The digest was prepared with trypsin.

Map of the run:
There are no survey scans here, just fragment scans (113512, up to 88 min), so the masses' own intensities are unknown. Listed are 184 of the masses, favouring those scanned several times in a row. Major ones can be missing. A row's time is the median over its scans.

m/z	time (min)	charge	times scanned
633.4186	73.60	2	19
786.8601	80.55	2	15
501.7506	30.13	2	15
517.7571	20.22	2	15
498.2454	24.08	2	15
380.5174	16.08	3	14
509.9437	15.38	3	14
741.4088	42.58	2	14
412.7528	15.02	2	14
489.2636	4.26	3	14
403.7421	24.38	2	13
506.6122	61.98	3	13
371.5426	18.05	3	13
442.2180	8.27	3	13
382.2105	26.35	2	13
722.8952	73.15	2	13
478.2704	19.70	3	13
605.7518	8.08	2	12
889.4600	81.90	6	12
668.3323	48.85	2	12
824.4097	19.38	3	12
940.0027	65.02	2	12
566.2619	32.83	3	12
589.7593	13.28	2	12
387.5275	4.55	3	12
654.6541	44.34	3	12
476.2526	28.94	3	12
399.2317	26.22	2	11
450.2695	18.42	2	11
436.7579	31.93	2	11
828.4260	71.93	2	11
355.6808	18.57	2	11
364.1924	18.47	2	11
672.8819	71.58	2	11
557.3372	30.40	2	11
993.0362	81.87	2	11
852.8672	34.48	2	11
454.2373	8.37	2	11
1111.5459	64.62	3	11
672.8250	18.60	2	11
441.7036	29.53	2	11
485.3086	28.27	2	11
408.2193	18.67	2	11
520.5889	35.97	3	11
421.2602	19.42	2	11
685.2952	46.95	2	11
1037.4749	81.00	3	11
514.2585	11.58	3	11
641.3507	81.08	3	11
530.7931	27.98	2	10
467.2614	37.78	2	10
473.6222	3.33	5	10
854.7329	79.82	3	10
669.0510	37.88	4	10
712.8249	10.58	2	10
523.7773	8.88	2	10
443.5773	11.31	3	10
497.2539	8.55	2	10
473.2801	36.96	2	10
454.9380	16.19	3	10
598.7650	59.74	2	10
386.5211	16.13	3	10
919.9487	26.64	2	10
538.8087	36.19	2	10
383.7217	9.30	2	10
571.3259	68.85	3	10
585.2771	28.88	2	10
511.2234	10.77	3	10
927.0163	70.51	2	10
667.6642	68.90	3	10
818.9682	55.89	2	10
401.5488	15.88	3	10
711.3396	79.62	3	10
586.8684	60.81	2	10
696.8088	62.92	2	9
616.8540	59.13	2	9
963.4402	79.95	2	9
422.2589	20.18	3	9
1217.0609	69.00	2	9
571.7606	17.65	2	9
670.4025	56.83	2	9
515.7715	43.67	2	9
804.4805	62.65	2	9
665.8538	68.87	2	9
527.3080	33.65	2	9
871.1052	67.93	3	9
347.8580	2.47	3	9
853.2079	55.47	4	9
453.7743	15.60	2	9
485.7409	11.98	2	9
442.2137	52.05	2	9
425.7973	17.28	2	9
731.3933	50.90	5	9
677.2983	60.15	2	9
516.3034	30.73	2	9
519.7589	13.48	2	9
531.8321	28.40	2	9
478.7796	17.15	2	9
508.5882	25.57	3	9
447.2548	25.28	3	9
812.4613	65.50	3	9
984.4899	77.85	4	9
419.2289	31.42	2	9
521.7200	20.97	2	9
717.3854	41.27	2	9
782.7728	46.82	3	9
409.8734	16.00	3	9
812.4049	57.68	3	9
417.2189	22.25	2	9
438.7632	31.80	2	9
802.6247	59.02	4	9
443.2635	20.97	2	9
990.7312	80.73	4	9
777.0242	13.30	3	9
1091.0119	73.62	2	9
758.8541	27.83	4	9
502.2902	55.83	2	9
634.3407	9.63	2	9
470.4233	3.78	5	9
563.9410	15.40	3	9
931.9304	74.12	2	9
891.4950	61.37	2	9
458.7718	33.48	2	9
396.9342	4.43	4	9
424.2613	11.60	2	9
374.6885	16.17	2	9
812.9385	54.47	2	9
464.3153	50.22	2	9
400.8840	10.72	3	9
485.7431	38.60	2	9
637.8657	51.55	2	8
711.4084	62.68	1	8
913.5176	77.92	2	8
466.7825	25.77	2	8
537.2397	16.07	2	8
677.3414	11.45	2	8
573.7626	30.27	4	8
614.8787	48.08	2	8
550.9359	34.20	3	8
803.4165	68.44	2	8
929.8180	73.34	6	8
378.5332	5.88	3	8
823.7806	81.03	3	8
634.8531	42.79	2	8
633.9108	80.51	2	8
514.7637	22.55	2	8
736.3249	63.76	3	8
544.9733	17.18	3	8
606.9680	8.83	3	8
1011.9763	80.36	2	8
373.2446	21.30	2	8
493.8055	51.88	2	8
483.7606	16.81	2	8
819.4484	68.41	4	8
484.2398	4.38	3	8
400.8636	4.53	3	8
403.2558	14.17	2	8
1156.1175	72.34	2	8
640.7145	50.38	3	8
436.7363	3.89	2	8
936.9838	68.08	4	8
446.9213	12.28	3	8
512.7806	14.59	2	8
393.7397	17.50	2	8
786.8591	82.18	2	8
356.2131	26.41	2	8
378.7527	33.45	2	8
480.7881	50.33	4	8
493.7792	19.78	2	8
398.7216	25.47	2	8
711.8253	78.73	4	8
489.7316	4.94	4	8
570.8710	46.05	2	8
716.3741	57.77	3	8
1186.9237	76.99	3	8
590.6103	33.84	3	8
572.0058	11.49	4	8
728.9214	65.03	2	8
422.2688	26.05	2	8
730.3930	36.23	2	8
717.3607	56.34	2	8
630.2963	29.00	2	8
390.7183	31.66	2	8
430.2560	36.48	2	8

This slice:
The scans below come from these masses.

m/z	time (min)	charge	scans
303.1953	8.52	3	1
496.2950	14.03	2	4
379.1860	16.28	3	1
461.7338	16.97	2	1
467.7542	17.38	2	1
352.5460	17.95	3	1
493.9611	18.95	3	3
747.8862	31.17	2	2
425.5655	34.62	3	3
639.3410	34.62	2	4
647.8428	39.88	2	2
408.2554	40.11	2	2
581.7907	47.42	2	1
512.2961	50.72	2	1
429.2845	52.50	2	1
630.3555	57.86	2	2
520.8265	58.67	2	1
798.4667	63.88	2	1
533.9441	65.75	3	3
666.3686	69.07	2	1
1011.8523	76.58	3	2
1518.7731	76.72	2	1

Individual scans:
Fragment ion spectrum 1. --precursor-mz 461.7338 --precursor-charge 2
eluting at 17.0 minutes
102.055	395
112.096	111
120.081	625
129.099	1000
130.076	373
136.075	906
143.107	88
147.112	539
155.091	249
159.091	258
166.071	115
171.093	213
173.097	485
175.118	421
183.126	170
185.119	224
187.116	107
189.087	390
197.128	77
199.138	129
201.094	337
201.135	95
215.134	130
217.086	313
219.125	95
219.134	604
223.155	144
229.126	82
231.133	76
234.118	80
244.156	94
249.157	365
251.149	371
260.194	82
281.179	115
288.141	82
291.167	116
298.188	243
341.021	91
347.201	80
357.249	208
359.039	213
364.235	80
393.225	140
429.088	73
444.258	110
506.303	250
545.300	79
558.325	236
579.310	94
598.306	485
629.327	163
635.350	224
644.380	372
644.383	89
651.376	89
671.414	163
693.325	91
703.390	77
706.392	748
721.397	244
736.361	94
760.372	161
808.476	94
What each peak is: 175.118 (y1) | 393.225 (y3) | 506.303 (y4) | 635.350 (y5) | 706.392 (y6) | 217.086 (b2) | 229.126 (y2-NH3) | 189.087 (a2) | 102.055 (immonium E) | 120.081 (immonium F)
Candidates: {"SEAELFAR": "leaning, 80%", "anything else": "doubtful, 20%"}

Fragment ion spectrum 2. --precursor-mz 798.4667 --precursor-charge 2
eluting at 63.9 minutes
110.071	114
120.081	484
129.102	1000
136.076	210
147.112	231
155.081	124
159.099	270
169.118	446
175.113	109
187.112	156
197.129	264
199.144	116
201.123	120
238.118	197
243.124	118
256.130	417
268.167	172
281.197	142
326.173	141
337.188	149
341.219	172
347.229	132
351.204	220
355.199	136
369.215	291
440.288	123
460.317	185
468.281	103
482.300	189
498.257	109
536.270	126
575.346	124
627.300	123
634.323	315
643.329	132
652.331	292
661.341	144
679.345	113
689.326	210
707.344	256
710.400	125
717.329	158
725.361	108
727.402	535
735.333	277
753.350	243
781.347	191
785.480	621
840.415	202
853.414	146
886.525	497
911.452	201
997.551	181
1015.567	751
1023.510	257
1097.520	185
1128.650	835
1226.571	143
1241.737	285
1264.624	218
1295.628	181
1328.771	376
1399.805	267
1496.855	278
What each peak is: 147.112 (y1) | 347.229 (y3) | 460.317 (y4) | 575.346 (y5) | 785.480 (y7) | 886.525 (y8) | 1015.567 (y9) | 1128.650 (y10) | 1241.737 (y11) | 1328.771 (y12) | 1399.805 (y13) | 1496.855 (y14) | 197.129 (b2) | 268.167 (b3) | 355.199 (b4) | 468.281 (b5) | 710.400 (b7) | 129.102 (y1-H2O) | 997.551 (y9-H2O) | 337.188 (b4-H2O) | 440.288 (a5) | 238.118 (int PAS-H2O) | 256.130 (int PAS) | 326.173 (int PID) | 369.215 (int PASL) | 482.300 (int PASLL)
Candidates: {"VPASLLETPIDLSLK": "confident, 99%"}

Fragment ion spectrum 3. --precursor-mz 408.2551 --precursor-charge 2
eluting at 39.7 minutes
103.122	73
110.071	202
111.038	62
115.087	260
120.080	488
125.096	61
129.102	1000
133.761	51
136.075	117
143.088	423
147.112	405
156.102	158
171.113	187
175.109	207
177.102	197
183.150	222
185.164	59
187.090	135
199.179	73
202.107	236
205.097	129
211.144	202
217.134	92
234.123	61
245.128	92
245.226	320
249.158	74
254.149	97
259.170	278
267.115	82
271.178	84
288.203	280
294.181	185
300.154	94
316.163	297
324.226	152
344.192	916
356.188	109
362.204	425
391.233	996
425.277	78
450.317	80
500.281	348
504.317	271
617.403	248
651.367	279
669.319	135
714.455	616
What each peak is: 147.112 (y1) | 294.181 (y2) | 391.233 (y3) | 504.317 (y4) | 617.403 (y5) | 714.455 (y6) | 425.277 (b4) | 129.102 (y1-H2O) | 171.113 (a2) | 324.226 (int PLL) | 120.080 (immonium F)
Candidates: {"TPLLPFK": "confident, 99%"}

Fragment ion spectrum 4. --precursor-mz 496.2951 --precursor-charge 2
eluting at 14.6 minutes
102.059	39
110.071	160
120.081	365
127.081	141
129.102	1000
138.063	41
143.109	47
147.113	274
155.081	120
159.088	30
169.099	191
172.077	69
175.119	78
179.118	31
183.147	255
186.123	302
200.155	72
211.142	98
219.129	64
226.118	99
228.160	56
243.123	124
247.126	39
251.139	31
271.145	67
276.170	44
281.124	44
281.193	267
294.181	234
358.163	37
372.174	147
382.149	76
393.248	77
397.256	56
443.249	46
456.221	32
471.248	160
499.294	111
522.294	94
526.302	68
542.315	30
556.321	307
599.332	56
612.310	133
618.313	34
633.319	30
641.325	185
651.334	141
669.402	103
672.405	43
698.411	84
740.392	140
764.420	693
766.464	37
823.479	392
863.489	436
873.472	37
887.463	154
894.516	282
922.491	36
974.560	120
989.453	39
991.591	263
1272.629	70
What each peak is: 147.113 (y1) | 294.181 (y2) | 393.248 (y3) | 522.294 (y4) | 651.334 (y5) | 764.420 (y6) | 863.489 (y7) | 599.332 (b5) | 698.411 (b6) | 129.102 (y1-H2O) | 276.170 (y2-H2O) | 633.319 (y5-H2O) | 211.142 (b2-NH3) | 358.163 (int EEV) | 372.174 (int LEE) | 120.081 (immonium F)
Candidates: {"KVLEEVFK": "confident, 99%"}

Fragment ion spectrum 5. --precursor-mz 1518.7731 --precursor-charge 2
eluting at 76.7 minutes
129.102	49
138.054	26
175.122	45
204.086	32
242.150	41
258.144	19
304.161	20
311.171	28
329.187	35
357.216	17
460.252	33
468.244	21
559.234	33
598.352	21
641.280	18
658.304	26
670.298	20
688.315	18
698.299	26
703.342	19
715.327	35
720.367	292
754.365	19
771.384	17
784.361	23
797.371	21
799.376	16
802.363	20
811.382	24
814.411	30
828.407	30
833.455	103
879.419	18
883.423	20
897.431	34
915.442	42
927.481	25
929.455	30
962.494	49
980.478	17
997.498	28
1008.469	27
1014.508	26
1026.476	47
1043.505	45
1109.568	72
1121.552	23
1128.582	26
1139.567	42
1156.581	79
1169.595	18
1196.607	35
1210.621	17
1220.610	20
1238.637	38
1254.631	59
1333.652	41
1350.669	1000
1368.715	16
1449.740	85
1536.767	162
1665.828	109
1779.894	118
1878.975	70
What each peak is: 175.122 (y1) | 304.161 (y2) | 460.252 (y4) | 720.367 (y6) | 833.455 (y7) | 962.494 (y8) | 1109.568 (y9) | 1196.607 (y10) | 1350.669 (y12) | 1449.740 (y13) | 1536.767 (y14) | 1665.828 (y15) | 242.150 (b2) | 329.187 (b3) | 598.352 (b6) | 929.455 (b9) | 1043.505 (b10) | 1156.581 (b11) | 1368.715 (b13) | 703.342 (y6-NH3) | 1333.652 (y12-NH3) | 311.171 (b3-H2O) | 1026.476 (b10-NH3) | 1139.567 (b11-NH3) | 1238.637 (b12-NH3) | 258.144 (int SLG) | 357.216 (int SLGV)
Candidates: {"LQSLGVTDDNIVLESVPGSFELPYGVER selected as M+3": "confident, 99%"}

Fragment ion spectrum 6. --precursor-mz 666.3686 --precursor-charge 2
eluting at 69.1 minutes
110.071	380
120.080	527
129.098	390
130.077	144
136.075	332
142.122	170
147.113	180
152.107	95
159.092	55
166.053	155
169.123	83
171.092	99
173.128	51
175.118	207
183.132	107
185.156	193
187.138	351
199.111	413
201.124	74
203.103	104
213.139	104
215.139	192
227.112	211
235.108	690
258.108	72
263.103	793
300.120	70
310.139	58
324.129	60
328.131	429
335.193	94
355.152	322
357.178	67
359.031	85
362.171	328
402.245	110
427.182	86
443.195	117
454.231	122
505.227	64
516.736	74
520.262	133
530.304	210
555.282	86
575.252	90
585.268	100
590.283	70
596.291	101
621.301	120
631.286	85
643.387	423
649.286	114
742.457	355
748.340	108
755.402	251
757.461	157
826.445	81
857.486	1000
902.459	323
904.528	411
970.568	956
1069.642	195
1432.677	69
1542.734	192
What each peak is: 175.118 (y1) | 402.245 (y3) | 530.304 (y4) | 643.387 (y5) | 742.457 (y6) | 857.486 (y7) | 970.568 (y8) | 1069.642 (y9) | 263.103 (b2) | 362.171 (b3) | 590.283 (b5) | 235.108 (a2) | 120.080 (immonium F)
Candidates: {"DFVIDVLQQVR": "confident, 99%"}

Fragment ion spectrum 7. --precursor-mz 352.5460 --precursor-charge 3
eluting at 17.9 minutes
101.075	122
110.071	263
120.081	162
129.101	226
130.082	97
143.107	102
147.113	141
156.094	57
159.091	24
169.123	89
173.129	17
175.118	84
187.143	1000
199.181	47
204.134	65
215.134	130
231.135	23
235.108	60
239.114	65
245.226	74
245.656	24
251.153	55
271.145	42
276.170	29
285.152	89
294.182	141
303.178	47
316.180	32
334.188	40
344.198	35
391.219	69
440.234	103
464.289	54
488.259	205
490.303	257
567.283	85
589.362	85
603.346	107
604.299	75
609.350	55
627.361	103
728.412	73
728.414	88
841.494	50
What each peak is: 147.113 (y1) | 294.182 (y2) | 490.303 (y4) | 245.656 (y4²⁺) | 627.361 (y5) | 728.412 (y6) | 841.494 (y7) | 129.101 (y1-H2O) | 276.170 (y2-H2O) | 187.143 (a2) | 239.114 (int TH) | 334.188 (int HPV) | 344.198 (int PVF) | 110.071 (immonium H) | 120.081 (immonium F)
Candidates: {"TLLTHPVFK": "confident, 99%"}

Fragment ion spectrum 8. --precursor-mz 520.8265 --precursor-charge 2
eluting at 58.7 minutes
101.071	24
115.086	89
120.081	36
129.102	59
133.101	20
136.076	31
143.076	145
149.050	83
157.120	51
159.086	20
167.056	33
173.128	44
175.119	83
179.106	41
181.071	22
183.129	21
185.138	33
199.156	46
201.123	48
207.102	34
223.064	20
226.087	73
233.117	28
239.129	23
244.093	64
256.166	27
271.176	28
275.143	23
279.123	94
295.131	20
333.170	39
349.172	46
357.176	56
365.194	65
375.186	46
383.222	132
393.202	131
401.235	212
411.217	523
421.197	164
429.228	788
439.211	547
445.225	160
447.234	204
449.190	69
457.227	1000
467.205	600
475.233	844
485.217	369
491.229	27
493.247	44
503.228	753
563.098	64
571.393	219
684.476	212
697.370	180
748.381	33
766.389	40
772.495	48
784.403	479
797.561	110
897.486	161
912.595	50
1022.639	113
What each peak is: 175.119 (y1) | 571.393 (y5) | 684.476 (y6) | 797.561 (y7) | 912.595 (y8) | 244.093 (b2) | 357.176 (b3) | 271.176 (y2-NH3) | 101.071 (a1)
Candidates: {"QDILIGLLR": "fairly confident, 90%"}

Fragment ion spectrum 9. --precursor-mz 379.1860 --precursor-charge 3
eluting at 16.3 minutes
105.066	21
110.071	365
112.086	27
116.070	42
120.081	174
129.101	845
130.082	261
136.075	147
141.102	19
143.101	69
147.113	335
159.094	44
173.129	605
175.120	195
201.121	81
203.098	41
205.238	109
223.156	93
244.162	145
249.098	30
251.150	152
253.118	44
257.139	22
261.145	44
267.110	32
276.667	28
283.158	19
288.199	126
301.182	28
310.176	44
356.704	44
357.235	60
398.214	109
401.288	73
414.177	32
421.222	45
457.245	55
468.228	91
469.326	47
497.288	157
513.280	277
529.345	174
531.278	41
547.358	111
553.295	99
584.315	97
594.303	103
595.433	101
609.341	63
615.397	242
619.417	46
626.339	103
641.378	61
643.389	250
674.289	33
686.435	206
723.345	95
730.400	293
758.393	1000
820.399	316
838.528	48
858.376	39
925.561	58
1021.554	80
What each peak is: 147.113 (y1) | 310.176 (y2) | 457.245 (y3) | 594.303 (y4) | 723.345 (y5) | 820.399 (y6) | 201.121 (b2) | 129.101 (y1-H2O) | 173.129 (a2) | 414.177 (int EHF) | 674.289 (int PEHFY) | 110.071 (immonium H) | 120.081 (immonium F) | 136.075 (immonium Y)
Candidates: {"SIDPEHFYK": "confident, 99%"}

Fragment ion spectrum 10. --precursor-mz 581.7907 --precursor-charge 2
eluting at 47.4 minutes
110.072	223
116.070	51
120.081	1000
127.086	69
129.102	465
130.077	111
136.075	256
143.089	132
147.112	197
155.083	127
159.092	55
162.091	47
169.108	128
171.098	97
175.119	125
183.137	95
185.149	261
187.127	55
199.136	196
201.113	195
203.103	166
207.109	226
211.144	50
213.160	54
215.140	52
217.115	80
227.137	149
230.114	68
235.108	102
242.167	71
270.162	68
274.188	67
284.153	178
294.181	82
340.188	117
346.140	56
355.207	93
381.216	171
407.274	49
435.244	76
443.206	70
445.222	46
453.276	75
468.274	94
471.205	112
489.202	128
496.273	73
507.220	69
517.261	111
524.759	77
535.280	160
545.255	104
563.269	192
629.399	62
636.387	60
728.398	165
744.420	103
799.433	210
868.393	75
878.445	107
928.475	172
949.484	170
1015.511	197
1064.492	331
What each peak is: 147.112 (y1) | 294.181 (y2) | 381.216 (y3) | 728.398 (y6) | 799.433 (y7) | 928.475 (y8) | 1015.511 (y9) | 235.108 (b2) | 129.102 (y1-H2O) | 346.140 (b3-H2O) | 207.109 (a2) | 120.081 (immonium F)
Candidates: {"FSEAFSLSFK": "tentative, 50%", "FSEAFSISFK": "tentative, 50%"}
The I/L forms fit the peaks equally well.

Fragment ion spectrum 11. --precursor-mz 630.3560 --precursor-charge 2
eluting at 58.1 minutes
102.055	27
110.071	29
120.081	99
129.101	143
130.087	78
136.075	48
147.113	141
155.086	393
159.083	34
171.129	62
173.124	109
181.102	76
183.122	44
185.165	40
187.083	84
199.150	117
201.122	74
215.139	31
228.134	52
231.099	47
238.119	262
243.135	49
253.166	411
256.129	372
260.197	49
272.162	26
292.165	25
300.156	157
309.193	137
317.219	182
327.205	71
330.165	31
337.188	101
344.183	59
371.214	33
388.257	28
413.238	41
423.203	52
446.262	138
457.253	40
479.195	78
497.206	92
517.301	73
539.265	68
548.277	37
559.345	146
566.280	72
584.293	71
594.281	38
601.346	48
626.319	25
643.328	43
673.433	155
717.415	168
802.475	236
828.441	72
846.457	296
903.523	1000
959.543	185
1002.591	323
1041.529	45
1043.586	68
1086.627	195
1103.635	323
What each peak is: 147.113 (y1) | 260.197 (y2) | 388.257 (y3) | 517.301 (y4) | 717.415 (y6) | 846.457 (y7) | 959.543 (y8) | 300.156 (b3) | 413.238 (b4) | 129.101 (y1-H2O) | 130.087 (y1-NH3) | 828.441 (y7-H2O) | 272.162 (a3) | 102.055 (immonium E)
Candidates: {"ADILESIEQLK selected as M+1": "fairly confident, 90%"}

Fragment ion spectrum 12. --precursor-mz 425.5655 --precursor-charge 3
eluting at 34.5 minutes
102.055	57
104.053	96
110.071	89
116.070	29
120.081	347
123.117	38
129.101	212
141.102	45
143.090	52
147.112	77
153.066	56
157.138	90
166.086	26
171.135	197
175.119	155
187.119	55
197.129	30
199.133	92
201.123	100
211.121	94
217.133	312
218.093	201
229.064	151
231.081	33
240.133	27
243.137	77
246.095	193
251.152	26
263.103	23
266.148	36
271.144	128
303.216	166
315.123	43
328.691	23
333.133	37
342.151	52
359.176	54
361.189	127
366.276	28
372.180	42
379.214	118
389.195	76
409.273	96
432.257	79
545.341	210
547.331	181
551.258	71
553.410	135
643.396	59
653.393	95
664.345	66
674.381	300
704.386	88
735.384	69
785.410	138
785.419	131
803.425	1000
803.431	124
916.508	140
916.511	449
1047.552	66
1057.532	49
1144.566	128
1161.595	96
What each peak is: 175.119 (y1) | 303.216 (y2) | 432.257 (y3) | 545.341 (y4) | 674.381 (y5) | 803.425 (y6) | 916.511 (y7) | 1047.552 (y8) | 1161.595 (y9) | 359.176 (b3) | 328.691 (y5-H2O²⁺) | 785.419 (y6-H2O) | 1144.566 (y9-NH3) | 342.151 (b3-NH3) | 372.180 (int IEE) | 102.055 (immonium E) | 104.053 (immonium M)
Candidates: {"INMIEELEKR": "confident, 99%"}

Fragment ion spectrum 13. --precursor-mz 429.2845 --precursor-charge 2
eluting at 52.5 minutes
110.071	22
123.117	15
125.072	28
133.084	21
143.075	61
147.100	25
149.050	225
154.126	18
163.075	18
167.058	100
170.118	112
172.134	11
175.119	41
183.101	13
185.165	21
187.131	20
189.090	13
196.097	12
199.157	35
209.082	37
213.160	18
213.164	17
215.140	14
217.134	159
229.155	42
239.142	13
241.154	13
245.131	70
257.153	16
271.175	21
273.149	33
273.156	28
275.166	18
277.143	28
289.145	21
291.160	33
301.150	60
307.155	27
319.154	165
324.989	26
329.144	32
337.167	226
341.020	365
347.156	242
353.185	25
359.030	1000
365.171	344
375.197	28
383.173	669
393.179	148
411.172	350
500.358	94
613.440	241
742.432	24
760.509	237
What each peak is: 175.119 (y1) | 500.358 (y4) | 613.440 (y5) | 760.509 (y6) | 245.131 (b2) | 271.175 (y2-NH3) | 217.134 (a2)
Candidates: {"PFLVLIR": "fairly confident, 95%"}

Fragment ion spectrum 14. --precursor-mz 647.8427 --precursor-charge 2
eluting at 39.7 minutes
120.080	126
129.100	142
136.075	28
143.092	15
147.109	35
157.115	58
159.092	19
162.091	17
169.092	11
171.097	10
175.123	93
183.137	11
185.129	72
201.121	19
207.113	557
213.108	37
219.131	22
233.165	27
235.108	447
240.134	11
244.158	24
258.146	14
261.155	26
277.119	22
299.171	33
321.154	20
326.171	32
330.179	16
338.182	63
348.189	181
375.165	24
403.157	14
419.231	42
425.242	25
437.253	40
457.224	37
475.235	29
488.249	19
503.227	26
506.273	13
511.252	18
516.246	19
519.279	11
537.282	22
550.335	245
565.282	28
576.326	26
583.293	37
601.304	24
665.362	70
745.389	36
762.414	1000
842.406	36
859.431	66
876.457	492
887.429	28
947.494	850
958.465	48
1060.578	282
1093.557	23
What each peak is: 338.182 (y2) | 437.253 (y3) | 550.335 (y4) | 665.362 (y5) | 762.414 (y6) | 876.457 (y7) | 947.494 (y8) | 1060.578 (y9) | 235.108 (b2) | 348.189 (b3) | 419.231 (b4) | 321.154 (y2-NH3) | 745.389 (y6-NH3) | 859.431 (y7-NH3) | 330.179 (b3-H2O) | 516.246 (b5-NH3) | 207.113 (a2) | 185.129 (int IA) | 299.171 (int IAN) | 326.171 (int PDL) | 425.242 (int PDLV) | 120.080 (immonium F) | 136.075 (immonium Y)
Candidates: {"SFIANPDLVYR": "confident, 99%"}

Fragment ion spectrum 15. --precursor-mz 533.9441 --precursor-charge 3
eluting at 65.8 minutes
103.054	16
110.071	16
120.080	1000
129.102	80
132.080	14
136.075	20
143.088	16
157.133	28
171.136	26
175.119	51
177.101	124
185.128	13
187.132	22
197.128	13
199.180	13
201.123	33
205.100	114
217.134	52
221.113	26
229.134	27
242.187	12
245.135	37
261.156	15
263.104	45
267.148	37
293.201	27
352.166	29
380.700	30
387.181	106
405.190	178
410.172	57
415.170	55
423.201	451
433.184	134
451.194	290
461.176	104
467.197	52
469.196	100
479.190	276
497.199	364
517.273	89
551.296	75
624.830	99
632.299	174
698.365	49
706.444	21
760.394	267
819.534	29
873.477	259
What each peak is: 175.119 (y1) | 517.273 (y4) | 632.299 (y5) | 760.394 (y6) | 380.700 (y6²⁺) | 873.477 (y7) | 551.296 (y9²⁺) | 624.830 (y10²⁺) | 698.365 (y11²⁺) | 205.100 (b2) | 352.166 (b3) | 177.101 (a2) | 242.187 (int LK) | 263.104 (int FD) | 410.172 (int FFD) | 120.080 (immonium F)
Candidates: {"FGFFDILKDENVR": "confident, 99%"}

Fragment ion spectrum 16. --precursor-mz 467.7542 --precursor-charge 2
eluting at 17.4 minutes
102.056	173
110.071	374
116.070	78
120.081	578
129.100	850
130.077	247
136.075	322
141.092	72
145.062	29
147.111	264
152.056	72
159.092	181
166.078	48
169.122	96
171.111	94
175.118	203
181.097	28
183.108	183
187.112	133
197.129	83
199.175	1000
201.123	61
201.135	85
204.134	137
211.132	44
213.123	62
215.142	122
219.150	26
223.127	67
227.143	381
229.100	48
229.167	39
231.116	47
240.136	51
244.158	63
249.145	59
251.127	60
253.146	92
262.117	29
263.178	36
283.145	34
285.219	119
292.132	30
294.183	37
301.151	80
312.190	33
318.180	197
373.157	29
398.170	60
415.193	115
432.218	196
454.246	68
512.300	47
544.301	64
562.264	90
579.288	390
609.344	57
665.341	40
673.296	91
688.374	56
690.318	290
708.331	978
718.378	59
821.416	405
What each peak is: 147.111 (y1) | 204.134 (y2) | 318.180 (y3) | 432.218 (y4) | 579.288 (y5) | 708.331 (y6) | 821.416 (y7) | 301.151 (y3-NH3) | 415.193 (y4-NH3) | 562.264 (y5-NH3) | 690.318 (y6-H2O) | 102.056 (immonium E) | 120.081 (immonium F)
Candidates: {"LLEFNNGK": "confident, 99%"}

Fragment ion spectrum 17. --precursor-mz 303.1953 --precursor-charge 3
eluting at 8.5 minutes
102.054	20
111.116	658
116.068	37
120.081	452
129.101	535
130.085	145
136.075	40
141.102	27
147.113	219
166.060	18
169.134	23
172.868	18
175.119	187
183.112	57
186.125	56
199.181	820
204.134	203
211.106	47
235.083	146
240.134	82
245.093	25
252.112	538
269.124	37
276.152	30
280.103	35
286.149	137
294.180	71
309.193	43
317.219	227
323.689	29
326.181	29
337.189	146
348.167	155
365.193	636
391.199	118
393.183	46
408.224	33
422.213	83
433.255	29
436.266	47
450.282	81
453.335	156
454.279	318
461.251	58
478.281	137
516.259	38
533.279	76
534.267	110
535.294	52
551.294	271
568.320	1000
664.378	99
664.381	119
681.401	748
What each peak is: 147.113 (y1) | 204.134 (y2) | 317.219 (y3) | 454.279 (y4) | 568.320 (y5) | 681.401 (y6) | 129.101 (y1-H2O) | 130.085 (y1-NH3) | 186.125 (y2-H2O) | 436.266 (y4-H2O) | 551.294 (y5-NH3) | 276.152 (y5-NH3²⁺) | 664.378 (y6-NH3) | 199.181 (a2) | 252.112 (int NH) | 365.193 (int INH) | 422.213 (int NHLG) | 478.281 (int IINH)
Candidates: {"IIINHLGK": "confident, 99%"}

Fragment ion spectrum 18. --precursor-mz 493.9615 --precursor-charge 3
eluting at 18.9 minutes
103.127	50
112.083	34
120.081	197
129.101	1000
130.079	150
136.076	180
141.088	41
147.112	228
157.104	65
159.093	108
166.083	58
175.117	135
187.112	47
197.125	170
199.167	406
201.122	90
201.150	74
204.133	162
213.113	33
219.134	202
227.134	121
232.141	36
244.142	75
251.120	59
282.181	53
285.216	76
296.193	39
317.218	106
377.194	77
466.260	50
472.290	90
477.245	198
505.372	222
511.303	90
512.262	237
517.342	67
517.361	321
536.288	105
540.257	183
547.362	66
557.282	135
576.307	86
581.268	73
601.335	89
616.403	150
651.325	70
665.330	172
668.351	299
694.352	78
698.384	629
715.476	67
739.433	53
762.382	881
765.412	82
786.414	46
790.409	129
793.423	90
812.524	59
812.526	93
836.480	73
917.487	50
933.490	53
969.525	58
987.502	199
What each peak is: 147.112 (y1) | 204.133 (y2) | 317.218 (y3) | 616.403 (y6) | 715.476 (y7) | 812.524 (y8) | 377.194 (b3) | 540.257 (b4) | 668.351 (b5) | 765.412 (b6) | 129.101 (y1-H2O) | 651.325 (b5-NH3) | 512.262 (a4) | 136.076 (immonium Y)
Candidates: {"RGYYKPVVSILGK": "confident, 99%"}

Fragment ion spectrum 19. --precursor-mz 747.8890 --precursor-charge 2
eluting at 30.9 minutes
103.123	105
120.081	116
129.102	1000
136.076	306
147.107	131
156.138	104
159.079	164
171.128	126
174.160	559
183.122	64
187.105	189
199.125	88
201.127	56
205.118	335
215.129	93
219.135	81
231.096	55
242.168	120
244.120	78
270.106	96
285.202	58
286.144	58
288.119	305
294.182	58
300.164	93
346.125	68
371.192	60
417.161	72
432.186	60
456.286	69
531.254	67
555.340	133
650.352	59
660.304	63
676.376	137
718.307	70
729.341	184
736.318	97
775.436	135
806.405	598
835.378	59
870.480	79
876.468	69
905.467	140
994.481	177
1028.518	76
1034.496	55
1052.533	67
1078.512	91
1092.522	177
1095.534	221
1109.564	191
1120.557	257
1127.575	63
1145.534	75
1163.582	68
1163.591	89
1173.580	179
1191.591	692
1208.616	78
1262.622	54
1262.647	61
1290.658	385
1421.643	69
What each peak is: 205.118 (y2) | 456.286 (b4) | 775.436 (b7) | 1120.557 (b10) | 1191.591 (b11) | 1290.658 (b12) | 187.105 (y2-H2O) | 1173.580 (b11-H2O) | 1163.591 (a11) | 346.125 (int TED) | 371.192 (int DVVG) | 417.161 (int TEDA) | 136.076 (immonium Y)
Candidates: {"LKDVVGYTEDAVVS": "confident, 99%"}

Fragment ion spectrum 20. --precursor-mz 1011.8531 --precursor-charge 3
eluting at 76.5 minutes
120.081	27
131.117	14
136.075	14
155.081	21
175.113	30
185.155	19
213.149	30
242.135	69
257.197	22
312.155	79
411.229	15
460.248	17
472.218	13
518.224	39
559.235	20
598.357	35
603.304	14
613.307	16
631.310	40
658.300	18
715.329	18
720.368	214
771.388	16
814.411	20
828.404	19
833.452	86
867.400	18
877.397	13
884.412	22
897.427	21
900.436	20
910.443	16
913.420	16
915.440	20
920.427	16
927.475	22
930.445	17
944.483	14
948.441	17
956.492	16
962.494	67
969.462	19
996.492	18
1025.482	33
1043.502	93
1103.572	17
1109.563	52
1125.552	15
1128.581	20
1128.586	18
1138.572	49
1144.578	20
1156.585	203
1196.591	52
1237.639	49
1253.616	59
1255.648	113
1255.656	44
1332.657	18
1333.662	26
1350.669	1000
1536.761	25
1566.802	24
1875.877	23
What each peak is: 460.248 (y4) | 720.368 (y6) | 833.452 (y7) | 962.494 (y8) | 1109.563 (y9) | 1196.591 (y10) | 1253.616 (y11) | 1350.669 (y12) | 1536.761 (y14) | 598.357 (b6) | 1043.502 (b10) | 1156.585 (b11) | 1255.656 (b12) | 944.483 (y8-H2O) | 1332.657 (y12-H2O) | 1025.482 (b10-H2O) | 1138.572 (b11-H2O) | 1237.639 (b12-H2O) | 1566.802 (b15-H2O) | 1128.586 (a11) | 155.081 (int PG) | 518.224 (int PGSFE) | 631.310 (int PGSFEL) | 120.081 (immonium F) | 136.075 (immonium Y) | 1333.662 (y12-H2O+i)
Candidates: {"LQSLGVTDDNIVLESVPGSFELPYGVER": "confident, 99%"}

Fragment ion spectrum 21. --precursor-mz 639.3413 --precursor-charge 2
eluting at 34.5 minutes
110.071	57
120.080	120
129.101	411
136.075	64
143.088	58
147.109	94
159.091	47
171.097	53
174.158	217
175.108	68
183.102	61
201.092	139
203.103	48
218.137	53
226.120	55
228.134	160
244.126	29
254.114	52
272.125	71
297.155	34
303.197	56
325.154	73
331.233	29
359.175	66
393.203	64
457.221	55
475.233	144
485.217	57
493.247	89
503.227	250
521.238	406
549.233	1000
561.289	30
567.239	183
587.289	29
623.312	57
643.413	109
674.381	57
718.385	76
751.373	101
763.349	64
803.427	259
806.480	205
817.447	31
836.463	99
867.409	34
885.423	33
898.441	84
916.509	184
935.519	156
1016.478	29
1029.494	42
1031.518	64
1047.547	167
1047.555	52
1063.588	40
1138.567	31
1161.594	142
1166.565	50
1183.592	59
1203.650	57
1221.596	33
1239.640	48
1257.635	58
What each peak is: 674.381 (y5) | 803.427 (y6) | 916.509 (y7) | 1047.547 (y8) | 1161.594 (y9) | 228.134 (b2) | 359.175 (b3)
Candidates: {"INMIEELEKR selected as M+3": "fairly confident, 85%", "anything else": "doubtful, 15%"}

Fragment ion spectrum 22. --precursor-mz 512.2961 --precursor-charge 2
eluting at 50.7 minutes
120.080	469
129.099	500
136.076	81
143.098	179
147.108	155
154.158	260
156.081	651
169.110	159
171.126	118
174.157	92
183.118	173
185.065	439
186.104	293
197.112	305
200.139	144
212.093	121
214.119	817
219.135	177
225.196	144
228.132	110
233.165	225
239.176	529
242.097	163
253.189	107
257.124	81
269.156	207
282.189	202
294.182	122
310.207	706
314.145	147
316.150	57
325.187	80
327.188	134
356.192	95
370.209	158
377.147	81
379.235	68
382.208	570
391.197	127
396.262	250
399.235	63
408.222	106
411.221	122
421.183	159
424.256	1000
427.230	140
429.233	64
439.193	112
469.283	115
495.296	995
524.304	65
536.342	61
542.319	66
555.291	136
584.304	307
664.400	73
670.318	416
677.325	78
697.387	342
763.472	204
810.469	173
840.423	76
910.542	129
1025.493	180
What each peak is: 370.209 (y3) | 469.283 (y4) | 584.304 (y5) | 697.387 (y6) | 810.469 (y7) | 214.119 (b2)
Candidates: {"VNILDVTLH": "fairly confident, 90%"}

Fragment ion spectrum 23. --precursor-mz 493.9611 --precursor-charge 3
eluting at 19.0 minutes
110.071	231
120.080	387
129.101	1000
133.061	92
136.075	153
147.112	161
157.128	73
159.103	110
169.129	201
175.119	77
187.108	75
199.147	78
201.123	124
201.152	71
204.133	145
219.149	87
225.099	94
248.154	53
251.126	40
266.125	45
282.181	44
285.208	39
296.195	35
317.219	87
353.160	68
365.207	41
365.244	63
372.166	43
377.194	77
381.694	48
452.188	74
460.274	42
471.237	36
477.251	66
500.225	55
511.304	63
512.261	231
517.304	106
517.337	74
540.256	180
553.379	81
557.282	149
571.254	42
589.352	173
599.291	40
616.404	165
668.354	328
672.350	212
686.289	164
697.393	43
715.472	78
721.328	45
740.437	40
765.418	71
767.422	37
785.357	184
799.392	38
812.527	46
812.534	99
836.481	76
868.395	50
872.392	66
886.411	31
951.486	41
Same precursor as scan 18 and at about the same time. The peaks in common include scan 18's b4, b5, y1, y2, y3, y6, y7 and y8.
What each peak is: 147.112 (y1) | 204.133 (y2) | 317.219 (y3) | 517.337 (y5) | 616.404 (y6) | 715.472 (y7) | 812.527 (y8) | 377.194 (b3) | 540.256 (b4) | 668.354 (b5) | 129.101 (y1-H2O) | 187.108 (y2-NH3) | 512.261 (a4) | 740.437 (precursor²⁺) | 296.195 (int PVV) | 136.075 (immonium Y)
Candidates: {"RGYYKPVVSILGK": "confident, 99%"}

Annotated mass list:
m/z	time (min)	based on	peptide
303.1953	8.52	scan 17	IIINHLGK
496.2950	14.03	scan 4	KVLEEVFK
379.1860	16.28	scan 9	SIDPEHFYK
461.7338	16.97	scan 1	SEAELFAR (uncertain)
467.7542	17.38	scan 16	LLEFNNGK
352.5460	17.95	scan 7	TLLTHPVFK
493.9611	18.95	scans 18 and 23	RGYYKPVVSILGK
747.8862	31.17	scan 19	LKDVVGYTEDAVVS
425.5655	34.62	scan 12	INMIEELEKR
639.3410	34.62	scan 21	INMIEELEKR selected as M+3
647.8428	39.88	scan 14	SFIANPDLVYR
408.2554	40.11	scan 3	TPLLPFK
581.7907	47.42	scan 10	FSEAFSLSFK (I or L uncertain)
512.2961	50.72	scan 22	VNILDVTLH
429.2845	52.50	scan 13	PFLVLIR
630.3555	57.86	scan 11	ADILESIEQLK selected as M+1
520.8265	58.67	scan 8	QDILIGLLR
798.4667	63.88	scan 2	VPASLLETPIDLSLK
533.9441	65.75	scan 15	FGFFDILKDENVR
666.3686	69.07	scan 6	DFVIDVLQQVR
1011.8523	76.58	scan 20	LQSLGVTDDNIVLESVPGSFELPYGVER
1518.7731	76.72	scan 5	LQSLGVTDDNIVLESVPGSFELPYGVER selected as M+3